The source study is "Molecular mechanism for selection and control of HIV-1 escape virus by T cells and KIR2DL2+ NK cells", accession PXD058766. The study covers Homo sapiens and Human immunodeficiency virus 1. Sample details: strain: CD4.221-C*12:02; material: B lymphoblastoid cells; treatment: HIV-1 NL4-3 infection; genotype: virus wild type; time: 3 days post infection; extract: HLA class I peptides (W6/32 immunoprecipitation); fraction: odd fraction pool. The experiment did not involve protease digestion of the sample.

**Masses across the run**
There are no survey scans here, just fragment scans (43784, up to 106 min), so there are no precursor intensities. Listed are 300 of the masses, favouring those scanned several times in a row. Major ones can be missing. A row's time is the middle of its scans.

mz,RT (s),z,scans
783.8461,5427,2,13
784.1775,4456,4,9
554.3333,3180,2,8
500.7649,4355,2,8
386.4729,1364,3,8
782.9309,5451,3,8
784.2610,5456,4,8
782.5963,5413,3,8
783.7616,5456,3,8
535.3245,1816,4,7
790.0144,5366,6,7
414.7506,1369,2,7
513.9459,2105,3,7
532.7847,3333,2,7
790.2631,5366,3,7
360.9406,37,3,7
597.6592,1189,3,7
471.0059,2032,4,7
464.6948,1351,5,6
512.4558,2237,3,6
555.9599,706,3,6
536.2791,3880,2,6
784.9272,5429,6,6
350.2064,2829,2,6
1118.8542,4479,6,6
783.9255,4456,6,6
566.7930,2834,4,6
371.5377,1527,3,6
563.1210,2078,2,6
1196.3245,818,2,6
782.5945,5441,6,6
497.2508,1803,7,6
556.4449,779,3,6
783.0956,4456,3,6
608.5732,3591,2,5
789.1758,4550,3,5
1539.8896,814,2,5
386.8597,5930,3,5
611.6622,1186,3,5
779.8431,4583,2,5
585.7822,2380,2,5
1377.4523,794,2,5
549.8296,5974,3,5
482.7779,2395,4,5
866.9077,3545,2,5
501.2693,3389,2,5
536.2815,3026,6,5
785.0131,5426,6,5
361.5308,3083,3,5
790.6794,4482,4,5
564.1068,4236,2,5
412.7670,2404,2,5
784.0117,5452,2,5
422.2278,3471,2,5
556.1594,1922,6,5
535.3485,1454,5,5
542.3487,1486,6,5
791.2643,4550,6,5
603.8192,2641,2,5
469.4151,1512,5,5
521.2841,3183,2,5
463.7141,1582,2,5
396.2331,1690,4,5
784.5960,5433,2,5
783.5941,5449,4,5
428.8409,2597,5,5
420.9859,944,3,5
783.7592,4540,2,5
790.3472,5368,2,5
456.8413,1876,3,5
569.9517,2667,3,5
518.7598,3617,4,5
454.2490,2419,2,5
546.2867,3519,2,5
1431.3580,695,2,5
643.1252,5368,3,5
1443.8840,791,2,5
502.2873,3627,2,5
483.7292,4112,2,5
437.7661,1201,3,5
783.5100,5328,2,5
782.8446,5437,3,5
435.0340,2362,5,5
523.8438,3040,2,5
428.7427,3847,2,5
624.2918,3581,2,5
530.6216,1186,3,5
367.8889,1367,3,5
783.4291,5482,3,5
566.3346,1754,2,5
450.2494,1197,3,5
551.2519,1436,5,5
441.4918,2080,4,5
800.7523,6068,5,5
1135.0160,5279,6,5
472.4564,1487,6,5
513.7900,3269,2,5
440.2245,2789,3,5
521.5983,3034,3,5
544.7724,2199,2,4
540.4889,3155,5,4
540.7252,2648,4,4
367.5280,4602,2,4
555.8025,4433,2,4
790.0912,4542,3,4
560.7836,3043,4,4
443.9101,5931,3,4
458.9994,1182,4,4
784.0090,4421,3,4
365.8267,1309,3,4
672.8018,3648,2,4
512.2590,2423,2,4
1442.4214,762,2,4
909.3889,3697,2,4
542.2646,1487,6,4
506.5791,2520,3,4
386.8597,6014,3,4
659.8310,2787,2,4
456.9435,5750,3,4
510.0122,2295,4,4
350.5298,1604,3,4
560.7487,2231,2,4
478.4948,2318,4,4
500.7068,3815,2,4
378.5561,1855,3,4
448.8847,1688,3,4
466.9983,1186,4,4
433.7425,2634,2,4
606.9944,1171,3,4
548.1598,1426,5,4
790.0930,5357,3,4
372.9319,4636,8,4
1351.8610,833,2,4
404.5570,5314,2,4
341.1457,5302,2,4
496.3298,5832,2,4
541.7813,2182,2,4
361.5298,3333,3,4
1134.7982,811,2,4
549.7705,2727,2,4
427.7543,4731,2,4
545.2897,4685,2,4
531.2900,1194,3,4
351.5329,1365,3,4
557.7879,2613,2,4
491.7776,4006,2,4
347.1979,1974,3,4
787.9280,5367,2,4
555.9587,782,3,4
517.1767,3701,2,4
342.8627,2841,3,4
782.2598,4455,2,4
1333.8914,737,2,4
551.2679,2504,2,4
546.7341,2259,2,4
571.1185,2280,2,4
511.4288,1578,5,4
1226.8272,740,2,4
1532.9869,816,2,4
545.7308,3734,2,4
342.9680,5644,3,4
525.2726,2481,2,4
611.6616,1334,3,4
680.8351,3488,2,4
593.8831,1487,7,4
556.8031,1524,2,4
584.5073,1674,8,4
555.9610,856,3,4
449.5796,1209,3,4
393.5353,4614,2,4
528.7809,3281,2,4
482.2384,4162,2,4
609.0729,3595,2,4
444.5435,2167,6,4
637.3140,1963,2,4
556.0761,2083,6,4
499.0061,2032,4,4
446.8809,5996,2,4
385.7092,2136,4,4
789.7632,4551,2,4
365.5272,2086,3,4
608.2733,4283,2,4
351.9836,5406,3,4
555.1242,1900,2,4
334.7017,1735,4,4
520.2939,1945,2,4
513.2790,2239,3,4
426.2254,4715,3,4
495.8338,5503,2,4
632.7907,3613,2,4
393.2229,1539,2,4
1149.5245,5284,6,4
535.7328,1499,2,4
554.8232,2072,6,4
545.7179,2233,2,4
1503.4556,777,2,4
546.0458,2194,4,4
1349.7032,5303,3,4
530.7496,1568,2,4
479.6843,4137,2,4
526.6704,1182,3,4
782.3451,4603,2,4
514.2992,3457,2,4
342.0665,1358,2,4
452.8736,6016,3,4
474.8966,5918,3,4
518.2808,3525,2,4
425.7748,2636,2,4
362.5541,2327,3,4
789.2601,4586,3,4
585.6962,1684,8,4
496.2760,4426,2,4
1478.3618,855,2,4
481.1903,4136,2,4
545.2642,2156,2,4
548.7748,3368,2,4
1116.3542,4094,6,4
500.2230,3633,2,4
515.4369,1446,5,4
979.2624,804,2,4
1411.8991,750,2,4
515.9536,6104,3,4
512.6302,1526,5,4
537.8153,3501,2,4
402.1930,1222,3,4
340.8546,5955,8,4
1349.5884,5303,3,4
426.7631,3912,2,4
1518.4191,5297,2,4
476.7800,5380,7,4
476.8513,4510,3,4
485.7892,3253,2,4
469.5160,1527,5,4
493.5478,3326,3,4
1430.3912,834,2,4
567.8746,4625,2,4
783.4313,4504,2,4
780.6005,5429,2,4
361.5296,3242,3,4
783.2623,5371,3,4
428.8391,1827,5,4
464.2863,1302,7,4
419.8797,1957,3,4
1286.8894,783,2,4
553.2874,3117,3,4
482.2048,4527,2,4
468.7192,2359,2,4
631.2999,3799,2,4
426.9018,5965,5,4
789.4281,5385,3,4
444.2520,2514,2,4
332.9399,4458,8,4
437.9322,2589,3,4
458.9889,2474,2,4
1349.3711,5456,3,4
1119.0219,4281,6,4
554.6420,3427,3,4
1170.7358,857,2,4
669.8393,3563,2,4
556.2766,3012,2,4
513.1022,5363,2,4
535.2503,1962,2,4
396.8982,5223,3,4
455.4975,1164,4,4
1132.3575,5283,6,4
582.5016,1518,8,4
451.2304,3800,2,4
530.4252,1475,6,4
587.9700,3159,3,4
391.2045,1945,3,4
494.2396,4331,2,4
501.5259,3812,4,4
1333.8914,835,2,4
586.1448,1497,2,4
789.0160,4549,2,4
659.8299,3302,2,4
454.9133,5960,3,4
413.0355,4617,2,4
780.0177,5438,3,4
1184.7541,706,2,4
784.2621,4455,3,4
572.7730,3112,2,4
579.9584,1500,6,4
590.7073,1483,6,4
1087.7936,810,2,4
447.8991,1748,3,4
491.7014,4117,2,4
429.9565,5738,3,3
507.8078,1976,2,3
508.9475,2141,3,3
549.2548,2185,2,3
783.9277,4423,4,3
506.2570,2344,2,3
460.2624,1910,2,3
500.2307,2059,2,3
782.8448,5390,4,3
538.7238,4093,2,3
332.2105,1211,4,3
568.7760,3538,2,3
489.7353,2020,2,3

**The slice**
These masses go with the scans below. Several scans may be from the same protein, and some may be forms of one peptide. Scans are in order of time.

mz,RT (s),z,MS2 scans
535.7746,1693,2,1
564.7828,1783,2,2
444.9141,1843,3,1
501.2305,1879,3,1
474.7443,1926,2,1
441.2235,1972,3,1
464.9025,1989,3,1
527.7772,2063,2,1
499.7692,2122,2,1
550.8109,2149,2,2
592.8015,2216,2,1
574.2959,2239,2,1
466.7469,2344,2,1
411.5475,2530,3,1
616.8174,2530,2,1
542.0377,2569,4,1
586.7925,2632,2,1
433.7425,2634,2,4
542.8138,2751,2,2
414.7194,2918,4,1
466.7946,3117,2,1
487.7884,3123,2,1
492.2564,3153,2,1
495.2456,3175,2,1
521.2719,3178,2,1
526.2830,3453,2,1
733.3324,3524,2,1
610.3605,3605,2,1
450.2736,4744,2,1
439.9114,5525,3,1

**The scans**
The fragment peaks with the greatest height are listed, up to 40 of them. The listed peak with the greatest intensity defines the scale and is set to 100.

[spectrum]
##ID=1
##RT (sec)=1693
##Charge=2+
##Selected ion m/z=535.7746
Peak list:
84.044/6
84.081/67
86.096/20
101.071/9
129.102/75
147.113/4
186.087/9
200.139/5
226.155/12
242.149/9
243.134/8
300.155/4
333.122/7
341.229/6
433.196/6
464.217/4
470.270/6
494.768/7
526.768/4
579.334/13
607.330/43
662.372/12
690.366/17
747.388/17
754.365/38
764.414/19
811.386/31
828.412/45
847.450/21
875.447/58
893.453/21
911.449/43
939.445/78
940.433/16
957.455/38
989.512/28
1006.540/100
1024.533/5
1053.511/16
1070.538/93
Best hit: IAREHM[Oxidation]GQL - firm
From: Eukaryotic translation initiation factor 4 gamma 1 (EIF4G1, Q04637)
Fragment assignments:
84.04 immonium E-H2O
86.10 immonium L/I
101.07 immonium Q
242.15 y2-H2O
243.13 y2-NH3
300.16 y3-NH3
333.12 int. M[Oxidation]GQ
341.23 b3
464.22 y4
470.27 b4
526.77 prec-H2O 2+
579.33 a5
607.33 b5
690.37 b6-CH4SO
747.39 b7-CH4SO
754.37 b6
811.39 b7
875.45 b8-CH4SO
893.45 y8-CH4SO
911.45 a8
939.45 b8
940.43 y8-NH3
957.46 y8
1070.54 prec

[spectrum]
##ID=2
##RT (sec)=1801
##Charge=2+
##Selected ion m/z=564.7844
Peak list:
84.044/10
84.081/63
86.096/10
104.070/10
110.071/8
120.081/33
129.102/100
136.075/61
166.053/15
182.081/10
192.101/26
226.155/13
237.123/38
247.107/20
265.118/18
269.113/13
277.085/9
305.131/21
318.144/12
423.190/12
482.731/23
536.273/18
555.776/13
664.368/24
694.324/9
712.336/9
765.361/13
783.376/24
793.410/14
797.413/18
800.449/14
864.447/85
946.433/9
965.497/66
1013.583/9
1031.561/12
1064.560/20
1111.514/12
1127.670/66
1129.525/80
Best hit: YTAEKLKEM[Oxidation] - firm
From: SWI/SNF-related matrix-associated actin-dependent regulator of chromatin subfamily A containing DEAD/H box 1 (SMARCAD1, Q9H4L7)
Fragment assignments:
84.04 immonium E-H2O
84.08 immonium K-NH3
86.10 immonium L/I
136.08 immonium Y
166.05 y1
237.12 a2
247.11 b2-H2O
265.12 b2
277.09 y2-H2O
318.14 b3-H2O
423.19 y3
536.27 y4
555.78 prec-H2O 2+
664.37 y5
793.41 y6
800.45 y7-CH4SO
864.45 y7
965.50 y8

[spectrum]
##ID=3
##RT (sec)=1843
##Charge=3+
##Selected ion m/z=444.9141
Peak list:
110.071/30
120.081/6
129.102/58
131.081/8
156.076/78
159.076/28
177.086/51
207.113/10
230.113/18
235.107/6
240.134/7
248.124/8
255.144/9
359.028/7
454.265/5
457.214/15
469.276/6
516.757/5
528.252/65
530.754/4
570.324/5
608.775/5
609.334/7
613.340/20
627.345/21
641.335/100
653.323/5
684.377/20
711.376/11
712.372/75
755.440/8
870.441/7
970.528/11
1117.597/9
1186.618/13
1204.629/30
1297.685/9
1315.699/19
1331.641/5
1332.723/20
Best hit: KSFSQKGTLTVH - firm
From: RB-associated KRAB zinc finger protein (RBAK, Q9NYW8)
Fragment assignments:
110.07 immonium H
120.08 immonium F
156.08 y1
255.14 y2
469.28 y4
570.32 y5
609.33 y6-H2O
627.35 y6
755.44 y7
970.53 y9
1117.60 y10
1186.62 y11-H2O
1204.63 y11
1332.72 prec

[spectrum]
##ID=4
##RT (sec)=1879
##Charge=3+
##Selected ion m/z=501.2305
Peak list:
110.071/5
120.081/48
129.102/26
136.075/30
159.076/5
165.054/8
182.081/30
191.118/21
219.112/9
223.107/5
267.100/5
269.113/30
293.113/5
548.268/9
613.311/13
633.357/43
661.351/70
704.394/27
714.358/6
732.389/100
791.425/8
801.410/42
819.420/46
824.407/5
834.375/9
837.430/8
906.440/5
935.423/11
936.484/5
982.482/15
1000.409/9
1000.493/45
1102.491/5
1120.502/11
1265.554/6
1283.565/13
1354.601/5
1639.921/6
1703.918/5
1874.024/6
Best hit: FAYGQTGSGKTHTM[Oxidation] - good
From: Kinesin-like protein KIF2A (KIF2A, O00139) (or a close relative)
Fragment assignments:
110.07 immonium H
120.08 immonium F
136.08 immonium Y
191.12 a2
219.11 b2
267.10 y2
834.38 y8
935.42 y9
1102.49 y11-H2O
1120.50 y11
1265.55 y12-H2O
1283.57 y12
1354.60 y13

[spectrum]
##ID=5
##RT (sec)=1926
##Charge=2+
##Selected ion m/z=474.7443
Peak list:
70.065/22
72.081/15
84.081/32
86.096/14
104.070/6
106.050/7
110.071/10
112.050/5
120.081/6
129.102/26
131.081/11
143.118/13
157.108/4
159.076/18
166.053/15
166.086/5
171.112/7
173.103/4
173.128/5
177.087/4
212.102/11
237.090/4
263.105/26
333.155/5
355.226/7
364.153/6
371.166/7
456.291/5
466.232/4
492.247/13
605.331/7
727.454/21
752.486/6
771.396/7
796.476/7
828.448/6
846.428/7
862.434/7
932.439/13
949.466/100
Best hit: ASANIKTPM[Oxidation] - firm
From: DNA-directed RNA polymerase I subunit RPA1 (POLR1A, O95602)
Fragment assignments:
70.07 immonium P
84.08 immonium K-NH3
86.10 immonium L/I
131.08 a2
159.08 b2
166.05 y1
212.10 b3-H2O
263.11 y2
364.15 y3
466.23 prec-NH3 2+
492.25 y4
605.33 y5

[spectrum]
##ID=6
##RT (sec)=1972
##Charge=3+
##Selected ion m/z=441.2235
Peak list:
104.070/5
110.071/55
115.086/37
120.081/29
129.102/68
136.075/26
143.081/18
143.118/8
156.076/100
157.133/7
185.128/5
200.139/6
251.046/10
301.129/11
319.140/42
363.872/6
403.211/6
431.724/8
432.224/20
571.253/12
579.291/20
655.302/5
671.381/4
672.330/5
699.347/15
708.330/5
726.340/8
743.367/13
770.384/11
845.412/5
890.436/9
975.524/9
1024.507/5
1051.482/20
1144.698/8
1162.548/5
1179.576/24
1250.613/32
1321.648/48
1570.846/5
Best hit: AAKKDNDFIYH - firm
From: Programmed cell death 6-interacting protein (PDCD6IP, Q8WUM4)
Fragment assignments:
110.07 immonium H
115.09 a2
120.08 immonium F
136.08 immonium Y
143.08 b2
156.08 y1
200.14 b4 2+
301.13 y2-H2O
319.14 y2
432.22 y3
579.29 y4
726.34 b7-NH3
743.37 b7
890.44 b8
1051.48 y8
1162.55 y9-NH3
1179.58 y9
1250.61 y10
1321.65 prec

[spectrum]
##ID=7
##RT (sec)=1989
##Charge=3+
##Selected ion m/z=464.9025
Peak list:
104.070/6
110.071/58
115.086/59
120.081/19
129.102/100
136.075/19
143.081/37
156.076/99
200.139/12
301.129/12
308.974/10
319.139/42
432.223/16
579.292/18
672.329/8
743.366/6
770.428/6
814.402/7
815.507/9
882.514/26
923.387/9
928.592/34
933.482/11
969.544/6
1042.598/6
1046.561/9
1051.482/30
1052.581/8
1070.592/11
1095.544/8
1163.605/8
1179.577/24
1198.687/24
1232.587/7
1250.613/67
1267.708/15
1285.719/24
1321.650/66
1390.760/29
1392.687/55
Compared with scan 6, the neutral mass is about 71.04 Da heavier. The peaks in common include that scan's b2, y1, y2, y3, y4, y8, y9 and y10. Moved by the same mass: scan 6's b7 to 814.40 (b8 here).
Best hit: AAAKKDNDFIYH - firm
From: Programmed cell death 6-interacting protein (PDCD6IP, Q8WUM4)
Fragment assignments:
110.07 immonium H
115.09 a2
120.08 immonium F
136.08 immonium Y
143.08 b2
156.08 y1
200.14 int. AK
301.13 y2-H2O
319.14 y2
432.22 y3
579.29 y4
814.40 b8
923.39 y7
1051.48 y8
1179.58 y9
1250.61 y10
1321.65 y11
1392.69 prec

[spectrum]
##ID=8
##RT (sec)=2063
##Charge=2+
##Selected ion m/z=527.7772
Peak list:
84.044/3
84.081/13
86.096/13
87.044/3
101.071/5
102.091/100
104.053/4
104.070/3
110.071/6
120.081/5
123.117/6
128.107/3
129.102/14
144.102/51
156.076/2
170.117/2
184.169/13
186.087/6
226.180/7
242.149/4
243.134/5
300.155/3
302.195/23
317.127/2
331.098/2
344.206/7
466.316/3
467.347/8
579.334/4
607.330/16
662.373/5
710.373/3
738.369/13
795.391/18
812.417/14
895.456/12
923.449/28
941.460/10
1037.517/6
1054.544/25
Compared with scan 1, the neutral mass is about 15.99 Da lighter. Shared peaks include that scan's b5. Shifted by that mass: that scan's b6 to 738.37, b7 to 795.39, b8 to 923.45, y8 to 941.46.
Best hit: IAREHMGQL - firm
From: Eukaryotic translation initiation factor 4 gamma 1 (EIF4G1, Q04637)
Fragment assignments:
84.04 immonium E-H2O
86.10 immonium L/I
101.07 immonium Q
104.05 immonium M
110.07 immonium H
242.15 y2-H2O
243.13 y2-NH3
300.16 y3-NH3
317.13 int. MGQ
579.33 a5
607.33 b5
710.37 a6
738.37 b6
795.39 b7
895.46 a8
923.45 b8
941.46 y8
1054.54 prec

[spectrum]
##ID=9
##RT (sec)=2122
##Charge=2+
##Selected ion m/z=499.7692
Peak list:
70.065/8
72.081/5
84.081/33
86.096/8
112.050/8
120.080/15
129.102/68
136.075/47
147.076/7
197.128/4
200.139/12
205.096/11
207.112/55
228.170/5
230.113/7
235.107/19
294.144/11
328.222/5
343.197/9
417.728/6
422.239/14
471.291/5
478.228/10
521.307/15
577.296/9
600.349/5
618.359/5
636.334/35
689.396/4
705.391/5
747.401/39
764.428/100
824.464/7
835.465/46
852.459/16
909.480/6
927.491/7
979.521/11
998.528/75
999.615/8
Best hit: YAKDVKFGA - firm
From: 60 kDa heat shock protein, mitochondrial (HSPD1, P10809)
Fragment assignments:
72.08 immonium V
84.08 immonium K-NH3
120.08 immonium F
136.08 immonium Y
147.08 y2
200.14 int. AK
205.10 int. FG
207.11 a2
228.17 int. VK
235.11 b2
294.14 y3
343.20 int. KDV
417.73 b7-H2O 2+
422.24 y4
471.29 int. KDVK
478.23 b4
521.31 y5
577.30 b5
636.33 y6
705.39 b6
747.40 y7-NH3
764.43 y7
824.46 a7
835.47 y8
852.46 b7
909.48 b8
998.53 prec

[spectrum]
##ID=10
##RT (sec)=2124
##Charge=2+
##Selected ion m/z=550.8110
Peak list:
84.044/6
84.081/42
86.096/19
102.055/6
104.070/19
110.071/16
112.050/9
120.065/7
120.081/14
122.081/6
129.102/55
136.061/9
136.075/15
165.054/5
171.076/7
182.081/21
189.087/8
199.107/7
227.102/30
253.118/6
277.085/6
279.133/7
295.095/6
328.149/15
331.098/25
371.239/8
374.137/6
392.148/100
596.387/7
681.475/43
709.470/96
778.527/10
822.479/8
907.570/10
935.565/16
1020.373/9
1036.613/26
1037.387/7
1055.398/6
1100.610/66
Best hit: KTRPLIPEM[Oxidation] - good
From: Lysine-specific demethylase 4B (KDM4B, O94953)
Fragment assignments:
84.04 immonium E-H2O
84.08 immonium K-NH3
86.10 immonium L/I
102.06 immonium E
277.09 y2-H2O
295.10 y2
328.15 y3-CH4SO
374.14 y3-H2O
392.15 y3
596.39 b5
681.48 a6
709.47 b6
907.57 a8
935.57 b8
1100.61 prec

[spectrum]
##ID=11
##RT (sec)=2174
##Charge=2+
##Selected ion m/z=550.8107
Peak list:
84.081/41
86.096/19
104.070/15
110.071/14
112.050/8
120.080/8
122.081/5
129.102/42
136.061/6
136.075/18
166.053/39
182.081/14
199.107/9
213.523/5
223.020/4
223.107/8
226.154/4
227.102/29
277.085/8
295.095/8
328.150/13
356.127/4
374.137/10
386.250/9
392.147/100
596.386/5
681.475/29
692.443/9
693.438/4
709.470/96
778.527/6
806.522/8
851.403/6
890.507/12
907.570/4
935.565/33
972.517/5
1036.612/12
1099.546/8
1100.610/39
The same precursor as scan 10. Recurring here: that scan's b5, b6, b8, y2 and y3.
Best hit: KTRPLIPEM[Oxidation] - firm
From: Lysine-specific demethylase 4B (KDM4B, O94953)
Fragment assignments:
84.08 immonium K-NH3
86.10 immonium L/I
166.05 y1
199.11 int. PE-CO
227.10 int. PE
277.09 y2-H2O
295.10 y2
328.15 y3-CH4SO
374.14 y3-H2O
386.25 b3
392.15 y3
596.39 b5
681.48 a6
692.44 b6-NH3
709.47 b6
778.53 a7
806.52 b7
907.57 a8
935.57 b8
972.52 y8
1100.61 prec

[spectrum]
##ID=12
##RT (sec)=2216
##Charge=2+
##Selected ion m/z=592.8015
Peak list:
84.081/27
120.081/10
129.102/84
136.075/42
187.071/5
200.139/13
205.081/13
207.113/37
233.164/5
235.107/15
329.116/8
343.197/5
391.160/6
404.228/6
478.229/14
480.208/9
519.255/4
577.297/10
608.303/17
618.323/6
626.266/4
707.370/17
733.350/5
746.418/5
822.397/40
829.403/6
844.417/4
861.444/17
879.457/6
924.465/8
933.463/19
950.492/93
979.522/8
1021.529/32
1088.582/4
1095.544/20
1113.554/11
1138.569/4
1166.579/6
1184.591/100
Compared with scan 9, the neutral mass is about 186.06 Da heavier. The peaks in common include scan 9's b2, b4 and b5. Shifted by that mass: that scan's b8 to 1095.54 (b10 here), y3 to 480.21 (y5 here), y4 to 608.30 (y6 here), y5 to 707.37 (y7 here), y6 to 822.40 (y8 here).
Best hit: YAKDVKFGADA - firm
From: 60 kDa heat shock protein, mitochondrial (HSPD1, P10809)
Fragment assignments:
84.08 immonium K-NH3
120.08 immonium F
136.08 immonium Y
187.07 y2-H2O
200.14 int. AK
205.08 y2
207.11 a2
235.11 b2
343.20 int. KDV
391.16 int. FGAD
404.23 int. KFGA
478.23 b4
480.21 y5
577.30 b5
608.30 y6
707.37 y7
822.40 y8
933.46 y9-NH3
950.49 y9
1021.53 y10
1095.54 b10
1184.59 prec

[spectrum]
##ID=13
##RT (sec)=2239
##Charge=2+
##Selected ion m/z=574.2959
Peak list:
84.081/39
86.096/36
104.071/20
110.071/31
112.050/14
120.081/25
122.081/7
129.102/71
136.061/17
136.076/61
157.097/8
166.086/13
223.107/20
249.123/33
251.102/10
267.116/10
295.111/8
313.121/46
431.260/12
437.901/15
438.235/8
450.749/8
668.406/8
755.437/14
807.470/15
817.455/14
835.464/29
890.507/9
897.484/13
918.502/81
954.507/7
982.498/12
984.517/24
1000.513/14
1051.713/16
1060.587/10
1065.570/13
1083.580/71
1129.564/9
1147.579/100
Best hit: YSKKNTIM[Oxidation]F - firm
From: Ubiquitin-like domain-containing CTD phosphatase 1 (UBLCP1, Q8WVY7)
Fragment assignments:
84.08 immonium K-NH3
86.10 immonium L/I
120.08 immonium F
136.08 immonium Y
166.09 y1
223.11 a2
249.12 y2-CH4SO
251.10 b2
295.11 y2-H2O
313.12 y2
807.47 a7
817.46 b7-H2O
835.46 b7
897.48 y7
918.50 b8-CH4SO
954.51 a8
982.50 b8
984.52 y8
1147.58 prec

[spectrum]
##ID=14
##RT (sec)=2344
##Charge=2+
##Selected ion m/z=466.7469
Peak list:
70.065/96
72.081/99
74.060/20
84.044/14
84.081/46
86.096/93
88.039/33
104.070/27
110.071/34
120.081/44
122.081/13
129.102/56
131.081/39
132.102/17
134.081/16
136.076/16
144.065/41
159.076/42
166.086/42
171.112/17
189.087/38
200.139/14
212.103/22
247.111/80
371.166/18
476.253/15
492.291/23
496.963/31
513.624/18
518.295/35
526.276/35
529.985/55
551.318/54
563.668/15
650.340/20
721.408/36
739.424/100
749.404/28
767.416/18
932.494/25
Compared with scan 5, the neutral mass is about 15.99 Da lighter. Recurring here: that scan's b2. Moved by the same mass: scan 5's y2 to 247.11, y4 to 476.25.
Best hit: ASANIKTPM - good
From: DNA-directed RNA polymerase I subunit RPA1 (POLR1A, O95602)
Fragment assignments:
70.07 immonium P
74.06 immonium T
84.08 immonium K-NH3
86.10 immonium L/I
131.08 a2
159.08 b2
212.10 b3-H2O
247.11 y2
476.25 y4

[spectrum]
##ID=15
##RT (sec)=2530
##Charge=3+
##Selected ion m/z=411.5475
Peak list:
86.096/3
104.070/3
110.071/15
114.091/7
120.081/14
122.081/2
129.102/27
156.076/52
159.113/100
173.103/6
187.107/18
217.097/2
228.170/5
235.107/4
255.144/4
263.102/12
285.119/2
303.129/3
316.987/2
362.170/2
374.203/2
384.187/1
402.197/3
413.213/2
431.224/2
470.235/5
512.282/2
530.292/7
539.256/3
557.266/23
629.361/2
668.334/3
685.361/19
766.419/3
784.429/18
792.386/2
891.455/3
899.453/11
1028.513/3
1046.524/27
Best hit: SVFDVKSGSAVH - firm
From: U3 small nucleolar RNA-associated protein 4 homolog (UTP4, Q969X6)
Fragment assignments:
110.07 immonium H
120.08 immonium F
156.08 y1
159.11 a2
187.11 b2
228.17 int. VK
235.11 int. FD-CO
255.14 y2
263.10 int. FD
303.13 int. SGSA
362.17 int. VFD
402.20 b8-NH3 2+
413.21 y4
470.24 y5
539.26 y6-H2O
557.27 y6
668.33 y7-NH3
685.36 y7
766.42 y8-H2O
784.43 y8
899.45 y9
1028.51 y10-H2O
1046.52 y10

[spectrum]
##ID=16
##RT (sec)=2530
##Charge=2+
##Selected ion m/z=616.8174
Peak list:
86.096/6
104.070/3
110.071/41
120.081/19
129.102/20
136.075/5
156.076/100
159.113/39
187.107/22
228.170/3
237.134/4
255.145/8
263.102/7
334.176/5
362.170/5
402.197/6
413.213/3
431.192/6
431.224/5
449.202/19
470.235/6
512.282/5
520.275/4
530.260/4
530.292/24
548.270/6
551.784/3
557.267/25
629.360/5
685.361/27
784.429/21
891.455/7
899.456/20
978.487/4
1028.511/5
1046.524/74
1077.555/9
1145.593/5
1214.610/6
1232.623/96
Same neutral mass as scan 15, at another charge and at about the same time. Shared peaks include that scan's y2, y4, y5, y6, y7, y8, y9 and y10.
Best hit: SVFDVKSGSAVH - firm
From: U3 small nucleolar RNA-associated protein 4 homolog (UTP4, Q969X6)
Fragment assignments:
110.07 immonium H
120.08 immonium F
156.08 y1
159.11 a2
187.11 b2
228.17 int. VK
237.13 y2-H2O
255.15 y2
263.10 int. FD
334.18 b3
362.17 int. VFD
402.20 b8-NH3 2+
413.21 y4
431.19 b4-H2O
449.20 b4
470.24 y5
520.28 a5
530.26 b5-H2O
548.27 b5
557.27 y6
685.36 y7
784.43 y8
899.46 y9
978.49 b10
1028.51 y10-H2O
1046.52 y10
1077.56 b11
1145.59 y11
1232.62 prec

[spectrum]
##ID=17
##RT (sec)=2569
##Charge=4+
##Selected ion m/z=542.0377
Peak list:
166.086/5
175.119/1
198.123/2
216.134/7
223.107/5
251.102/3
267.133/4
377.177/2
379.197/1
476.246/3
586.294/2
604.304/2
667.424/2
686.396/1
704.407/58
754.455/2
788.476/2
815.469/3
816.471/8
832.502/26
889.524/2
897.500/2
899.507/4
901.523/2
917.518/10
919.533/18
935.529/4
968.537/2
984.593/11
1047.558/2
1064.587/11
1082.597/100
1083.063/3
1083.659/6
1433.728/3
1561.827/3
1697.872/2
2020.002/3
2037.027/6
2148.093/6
Best hit: KPNQPYRWLSYKQVSDR - good
From: Long-chain-fatty-acid--CoA ligase 5 (ACSL5, Q9ULC5)
Fragment assignments:
175.12 y1
377.18 y3
476.25 y4
586.29 y5-H2O
604.30 y5
1083.06 prec 2+
1433.73 b11
1561.83 b12
1697.87 y13
2020.00 y16-NH3
2037.03 y16
Looks chimeric with: YSKPRLATF, 2+, precursor 541.80. Ions: y1 166.09, b2 251.10, y2 267.13, b3 379.20, y6 704.41, b7 816.47, y7 832.50, b8 917.52, y8 919.53

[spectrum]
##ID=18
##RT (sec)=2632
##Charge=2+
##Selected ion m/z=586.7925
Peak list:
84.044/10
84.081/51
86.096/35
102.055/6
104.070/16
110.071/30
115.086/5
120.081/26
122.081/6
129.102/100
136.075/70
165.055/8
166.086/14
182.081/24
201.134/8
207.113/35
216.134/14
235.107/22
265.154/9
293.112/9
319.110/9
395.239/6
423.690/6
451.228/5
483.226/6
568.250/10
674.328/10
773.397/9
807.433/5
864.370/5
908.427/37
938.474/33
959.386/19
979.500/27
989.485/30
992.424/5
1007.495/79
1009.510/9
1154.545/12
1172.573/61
Best hit: YAMEREKVF - firm
From: Thyroid receptor-interacting protein 11 (TRIP11, Q15643)
Fragment assignments:
84.04 immonium E-H2O
84.08 immonium K-NH3
102.06 immonium E
120.08 immonium F
136.08 immonium Y
166.09 y1
207.11 a2
235.11 b2
265.15 y2
807.43 y6
908.43 b7
938.47 y7
979.50 a8
989.49 b8-H2O
1007.50 b8
1009.51 y8
1172.57 prec

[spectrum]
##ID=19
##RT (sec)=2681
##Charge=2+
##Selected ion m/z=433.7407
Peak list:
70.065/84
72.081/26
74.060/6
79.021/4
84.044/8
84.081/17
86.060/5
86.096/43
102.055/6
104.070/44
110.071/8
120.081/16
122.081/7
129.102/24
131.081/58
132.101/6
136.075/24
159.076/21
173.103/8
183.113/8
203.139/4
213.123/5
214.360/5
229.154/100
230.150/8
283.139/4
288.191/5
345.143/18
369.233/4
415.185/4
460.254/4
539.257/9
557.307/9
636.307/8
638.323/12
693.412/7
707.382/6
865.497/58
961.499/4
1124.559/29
Best hit: TSGHVGVPL - fair; TNHSVVPI - speculative
The fragments do not clearly separate these candidates.
From: Long-chain-fatty-acid--CoA ligase 5 (ACSL5, Q9ULC5), if the peptide is right
Fragment assignments for the leading candidate:
70.07 immonium P
72.08 immonium V
74.06 a1
86.10 immonium L/I
110.07 immonium H
132.10 y1
229.15 y2
539.26 b6
638.32 b7

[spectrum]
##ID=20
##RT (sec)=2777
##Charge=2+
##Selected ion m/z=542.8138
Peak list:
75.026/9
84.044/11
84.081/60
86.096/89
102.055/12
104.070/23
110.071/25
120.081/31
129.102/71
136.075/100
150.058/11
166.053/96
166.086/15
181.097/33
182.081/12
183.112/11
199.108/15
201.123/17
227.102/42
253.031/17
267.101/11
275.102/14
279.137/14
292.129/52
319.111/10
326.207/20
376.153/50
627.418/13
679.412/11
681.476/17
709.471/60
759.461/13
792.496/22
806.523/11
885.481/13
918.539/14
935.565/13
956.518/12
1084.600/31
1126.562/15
Compared with scan 11, this peptide measures about 15.99 Da lighter. The peaks in common include that scan's b6, b7 and b8. Shifted by that mass: scan 11's y1 to 150.06, y3 to 376.15, y8 to 956.52.
Best hit: KTRPLIPEM - firm
From: Lysine-specific demethylase 4B (KDM4B, O94953)
Fragment assignments:
84.04 immonium E-H2O
84.08 immonium K-NH3
86.10 immonium L/I
102.06 immonium E
150.06 y1
376.15 y3
681.48 a6
709.47 b6
806.52 b7
918.54 b8-NH3
935.57 b8
956.52 y8

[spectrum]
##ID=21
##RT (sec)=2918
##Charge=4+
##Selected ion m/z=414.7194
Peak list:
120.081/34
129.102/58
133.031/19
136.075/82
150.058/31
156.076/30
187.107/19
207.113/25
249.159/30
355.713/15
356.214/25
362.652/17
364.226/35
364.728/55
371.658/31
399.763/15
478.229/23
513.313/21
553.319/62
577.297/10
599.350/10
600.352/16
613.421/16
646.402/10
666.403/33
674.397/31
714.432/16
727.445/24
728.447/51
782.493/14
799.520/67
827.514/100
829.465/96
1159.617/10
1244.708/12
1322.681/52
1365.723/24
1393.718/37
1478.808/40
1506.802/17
Best hit: YAKDVKFGADARALM - good
From: 60 kDa heat shock protein, mitochondrial (HSPD1, P10809)
Fragment assignments:
120.08 immonium F
136.08 immonium Y
150.06 y1
207.11 a2
478.23 b4
577.30 b5
1322.68 b12
1365.72 a13
1393.72 b13
1478.81 a14
1506.80 b14

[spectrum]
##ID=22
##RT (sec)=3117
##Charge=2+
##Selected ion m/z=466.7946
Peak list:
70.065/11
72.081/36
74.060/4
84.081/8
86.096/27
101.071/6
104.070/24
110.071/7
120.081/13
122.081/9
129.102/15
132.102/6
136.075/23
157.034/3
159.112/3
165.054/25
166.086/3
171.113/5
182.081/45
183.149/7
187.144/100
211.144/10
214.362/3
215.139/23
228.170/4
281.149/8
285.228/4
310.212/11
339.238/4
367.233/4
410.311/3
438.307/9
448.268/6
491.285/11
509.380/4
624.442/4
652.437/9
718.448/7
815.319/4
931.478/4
Best hit: TIVKPIVY - firm
From: YEATS domain-containing protein 4 (YEATS4, O95619)
Fragment assignments:
70.07 immonium P
72.08 immonium V
74.06 a1
84.08 immonium K-NH3
86.10 immonium L/I
136.08 immonium Y
182.08 y1
183.15 int. PI-CO
187.14 a2
211.14 int. PI
215.14 b2
228.17 int. VK
281.15 y2
310.21 int. PIV
339.24 int. KPI
438.31 int. IVKP
491.29 y4
624.44 a6
652.44 b6
718.45 y6

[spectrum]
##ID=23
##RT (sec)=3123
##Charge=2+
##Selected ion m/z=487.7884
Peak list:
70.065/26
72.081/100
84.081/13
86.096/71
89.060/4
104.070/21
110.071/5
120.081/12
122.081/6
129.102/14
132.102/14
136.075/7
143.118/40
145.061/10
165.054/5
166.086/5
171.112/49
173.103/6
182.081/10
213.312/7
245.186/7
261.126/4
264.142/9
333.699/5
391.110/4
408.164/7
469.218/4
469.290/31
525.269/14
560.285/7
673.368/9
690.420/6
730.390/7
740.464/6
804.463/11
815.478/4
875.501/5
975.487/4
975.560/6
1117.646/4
Best hit: VANGKLM[Oxidation]IL - firm
From: Cobalamin trafficking protein CblD (MMADHC, Q9H3L0)
Fragment assignments:
72.08 immonium V
84.08 immonium K-NH3
86.10 immonium L/I
132.10 y1
143.12 a2
171.11 b2
245.19 y2
261.13 int. LM[Oxidation]
690.42 y6
730.39 b7
740.46 y7-CH4SO
804.46 y7
875.50 y8

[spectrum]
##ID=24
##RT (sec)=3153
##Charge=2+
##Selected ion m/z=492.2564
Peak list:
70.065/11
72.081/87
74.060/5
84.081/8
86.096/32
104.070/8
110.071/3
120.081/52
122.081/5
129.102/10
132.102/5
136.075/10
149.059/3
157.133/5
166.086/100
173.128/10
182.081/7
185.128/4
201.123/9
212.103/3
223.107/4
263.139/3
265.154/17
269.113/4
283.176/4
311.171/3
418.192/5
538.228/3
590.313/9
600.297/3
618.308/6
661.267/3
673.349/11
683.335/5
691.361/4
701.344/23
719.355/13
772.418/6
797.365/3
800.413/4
Best hit: SSKDSITVF - good
From: Spliceosome associated factor 3, U4/U6 recycling protein (SART3, Q15020)
Fragment assignments:
72.08 immonium V
74.06 immonium T
84.08 immonium K-NH3
86.10 immonium L/I
120.08 immonium F
166.09 y1
173.13 int. SI-CO
201.12 int. SI
265.15 y2
418.19 b4
590.31 a6
600.30 b6-H2O
618.31 b6
691.36 a7
701.34 b7-H2O
719.36 b7
800.41 b8-H2O

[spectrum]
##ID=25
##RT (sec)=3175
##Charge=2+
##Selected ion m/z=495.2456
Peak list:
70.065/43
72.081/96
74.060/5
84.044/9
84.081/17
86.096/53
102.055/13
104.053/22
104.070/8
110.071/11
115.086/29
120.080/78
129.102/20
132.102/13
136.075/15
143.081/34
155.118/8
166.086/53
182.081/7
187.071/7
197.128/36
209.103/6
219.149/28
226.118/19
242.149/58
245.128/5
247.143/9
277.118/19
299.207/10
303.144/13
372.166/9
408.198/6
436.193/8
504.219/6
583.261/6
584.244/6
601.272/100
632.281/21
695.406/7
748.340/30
Best hit: AAVFPSNHF - firm
From: Large neutral amino acids transporter small subunit 3 (SLC43A1, O75387)
Fragment assignments:
70.07 immonium P
72.08 immonium V
110.07 immonium H
115.09 a2
120.08 immonium F
143.08 b2
166.09 y1
219.15 int. VF-CO
242.15 b3
245.13 int. FP
247.14 int. VF
303.14 y2
436.19 int. PSNH
504.22 y4
583.26 y5-H2O
584.24 y5-NH3
601.27 y5
748.34 y6

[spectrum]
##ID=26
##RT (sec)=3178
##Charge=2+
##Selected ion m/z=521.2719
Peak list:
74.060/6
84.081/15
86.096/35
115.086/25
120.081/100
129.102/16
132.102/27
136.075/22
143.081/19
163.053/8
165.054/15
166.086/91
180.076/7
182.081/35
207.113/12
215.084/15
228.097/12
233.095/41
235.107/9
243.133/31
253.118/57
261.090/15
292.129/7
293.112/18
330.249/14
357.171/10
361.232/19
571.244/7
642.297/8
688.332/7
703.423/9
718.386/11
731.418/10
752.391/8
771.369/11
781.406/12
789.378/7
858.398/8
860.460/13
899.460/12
Best hit: AAFTRALEY - firm
From: Spliceosome associated factor 3, U4/U6 recycling protein (SART3, Q15020)
Fragment assignments:
74.06 immonium T
86.10 immonium L/I
115.09 a2
120.08 immonium F
136.08 immonium Y
143.08 b2
182.08 y1
293.11 y2-H2O
703.42 a7
731.42 b7
752.39 y6
860.46 b8
899.46 y7

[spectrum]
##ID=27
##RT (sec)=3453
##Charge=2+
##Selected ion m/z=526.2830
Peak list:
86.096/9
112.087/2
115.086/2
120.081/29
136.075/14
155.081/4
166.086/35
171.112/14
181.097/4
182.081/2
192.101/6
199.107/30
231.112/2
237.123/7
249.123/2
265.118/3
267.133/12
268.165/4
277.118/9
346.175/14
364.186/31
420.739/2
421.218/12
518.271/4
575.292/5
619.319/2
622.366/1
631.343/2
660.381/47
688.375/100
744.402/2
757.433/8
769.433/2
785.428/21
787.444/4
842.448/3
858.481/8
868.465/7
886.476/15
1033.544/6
Best hit: YTRPGLPTF - firm
From: Zinc finger protein 512 (ZNF512, Q96ME7)
Fragment assignments:
86.10 immonium L/I
112.09 immonium R-NH3
120.08 immonium F
136.08 immonium Y
155.08 int. PG
166.09 y1
171.11 int. GL
181.10 int. PT-H2O
199.11 int. PT
237.12 a2
249.12 y2-H2O
265.12 b2
267.13 y2
268.17 int. PGL
346.18 y3-H2O
364.19 y3
421.22 b3
518.27 b4
575.29 b5
631.34 y6
660.38 a6
688.38 b6
757.43 a7
769.43 y7-H2O
785.43 b7
787.44 y7
858.48 a8
868.47 b8-H2O
886.48 b8

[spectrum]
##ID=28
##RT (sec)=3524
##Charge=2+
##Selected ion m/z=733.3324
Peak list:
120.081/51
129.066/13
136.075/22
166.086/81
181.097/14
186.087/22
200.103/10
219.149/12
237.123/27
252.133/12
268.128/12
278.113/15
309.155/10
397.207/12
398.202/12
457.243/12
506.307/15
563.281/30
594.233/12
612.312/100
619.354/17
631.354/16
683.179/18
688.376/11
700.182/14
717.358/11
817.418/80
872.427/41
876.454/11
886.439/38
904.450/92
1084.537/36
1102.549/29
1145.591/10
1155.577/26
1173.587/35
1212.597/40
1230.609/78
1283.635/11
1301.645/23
Best hit: GQYNMPYPPVYH - good
From: Programmed cell death 6-interacting protein (PDCD6IP, Q8WUM4)
Fragment assignments:
136.08 immonium Y
186.09 b2
594.23 b5
612.31 y5
872.43 y7

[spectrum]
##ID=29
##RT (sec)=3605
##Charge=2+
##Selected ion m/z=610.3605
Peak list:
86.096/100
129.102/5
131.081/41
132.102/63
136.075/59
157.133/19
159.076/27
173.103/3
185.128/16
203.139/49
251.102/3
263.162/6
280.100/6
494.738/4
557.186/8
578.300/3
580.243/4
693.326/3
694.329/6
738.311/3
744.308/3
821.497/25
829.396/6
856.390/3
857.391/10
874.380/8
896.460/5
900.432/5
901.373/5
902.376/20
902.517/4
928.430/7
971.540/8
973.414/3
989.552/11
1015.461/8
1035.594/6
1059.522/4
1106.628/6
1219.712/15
Best hit: IAVDPRHLSLV - firm
From: DNA-directed RNA polymerase I subunit RPA1 (POLR1A, O95602)
Fragment assignments:
86.10 immonium L/I
157.13 a2
185.13 b2
821.50 y7
902.52 b8
971.54 b9-H2O
989.55 b9
1035.59 y9
1106.63 y10
1219.71 prec

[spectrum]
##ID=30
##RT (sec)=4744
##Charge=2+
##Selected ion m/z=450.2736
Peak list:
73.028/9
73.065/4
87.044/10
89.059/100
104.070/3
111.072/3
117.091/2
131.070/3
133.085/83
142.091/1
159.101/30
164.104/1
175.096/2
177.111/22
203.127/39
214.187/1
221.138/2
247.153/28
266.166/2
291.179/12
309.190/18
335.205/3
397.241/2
Best hit: unassigned

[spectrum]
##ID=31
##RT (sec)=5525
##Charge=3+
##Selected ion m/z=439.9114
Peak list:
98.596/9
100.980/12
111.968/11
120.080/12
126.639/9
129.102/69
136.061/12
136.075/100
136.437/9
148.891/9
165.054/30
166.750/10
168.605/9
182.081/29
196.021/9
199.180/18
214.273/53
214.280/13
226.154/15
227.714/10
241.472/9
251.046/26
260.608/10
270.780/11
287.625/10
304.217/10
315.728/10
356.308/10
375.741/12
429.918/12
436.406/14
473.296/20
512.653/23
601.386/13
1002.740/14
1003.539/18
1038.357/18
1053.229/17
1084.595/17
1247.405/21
Best hit: not identified

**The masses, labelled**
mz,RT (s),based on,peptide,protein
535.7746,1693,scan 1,IAREHM[Oxidation]GQL,EIF4G1
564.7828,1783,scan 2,YTAEKLKEM[Oxidation],SMARCAD1
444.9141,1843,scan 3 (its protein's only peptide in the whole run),KSFSQKGTLTVH,RBAK (rests on one peptide)
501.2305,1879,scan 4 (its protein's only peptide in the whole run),FAYGQTGSGKTHTM[Oxidation],KIF2A (or a close relative) (rests on one peptide)
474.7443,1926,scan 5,ASANIKTPM[Oxidation],POLR1A
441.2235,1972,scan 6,AAKKDNDFIYH,PDCD6IP
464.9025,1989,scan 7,AAAKKDNDFIYH,PDCD6IP
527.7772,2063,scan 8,IAREHMGQL,EIF4G1
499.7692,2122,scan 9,YAKDVKFGA,HSPD1
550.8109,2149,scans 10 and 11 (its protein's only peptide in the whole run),KTRPLIPEM[Oxidation],KDM4B (rests on one peptide)
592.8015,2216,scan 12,YAKDVKFGADA,HSPD1
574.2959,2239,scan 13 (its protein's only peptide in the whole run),YSKKNTIM[Oxidation]F,UBLCP1 (rests on one peptide)
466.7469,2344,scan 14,ASANIKTPM,POLR1A
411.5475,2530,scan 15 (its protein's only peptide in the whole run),SVFDVKSGSAVH,UTP4 (rests on one peptide)
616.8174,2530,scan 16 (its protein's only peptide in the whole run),SVFDVKSGSAVH,UTP4 (rests on one peptide)
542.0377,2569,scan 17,KPNQPYRWLSYKQVSDR,ACSL5
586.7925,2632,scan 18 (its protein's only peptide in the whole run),YAMEREKVF,TRIP11 (rests on one peptide)
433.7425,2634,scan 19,TSGHVGVPL (uncertain),"ACSL5, if the peptide is right"
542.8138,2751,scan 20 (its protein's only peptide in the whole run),KTRPLIPEM,KDM4B (rests on one peptide)
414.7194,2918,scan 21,YAKDVKFGADARALM,HSPD1
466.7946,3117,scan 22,TIVKPIVY,YEATS4
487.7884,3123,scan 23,VANGKLM[Oxidation]IL,MMADHC
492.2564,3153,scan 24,SSKDSITVF,SART3
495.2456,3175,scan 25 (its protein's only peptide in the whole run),AAVFPSNHF,SLC43A1 (rests on one peptide)
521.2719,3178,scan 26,AAFTRALEY,SART3
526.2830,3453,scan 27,YTRPGLPTF,ZNF512
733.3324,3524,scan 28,GQYNMPYPPVYH,PDCD6IP
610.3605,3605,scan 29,IAVDPRHLSLV,POLR1A
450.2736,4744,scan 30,unlabelled,-
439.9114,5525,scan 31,unlabelled,-

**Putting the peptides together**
- Scans 5, 14 and 29: 2 peptides of DNA-directed RNA polymerase I subunit RPA1 (POLR1A, O95602). These scans cover residues 1255-1263 and 1634-1644 of its 1720 residues.
- Scans 6, 7 and 28: 3 peptides of Programmed cell death 6-interacting protein (PDCD6IP, Q8WUM4). These scans cover residues 309-320 and 827-838 of its 868 residues.
- Scans 9, 12 and 21: 3 peptides of 60 kDa heat shock protein, mitochondrial (HSPD1, P10809). These scans cover residues 26-40 of its 573 residues.
- Scans 24 and 26: 2 peptides of Spliceosome associated factor 3, U4/U6 recycling protein (SART3, Q15020). These scans cover residues 447-455 and 699-707 of its 963 residues.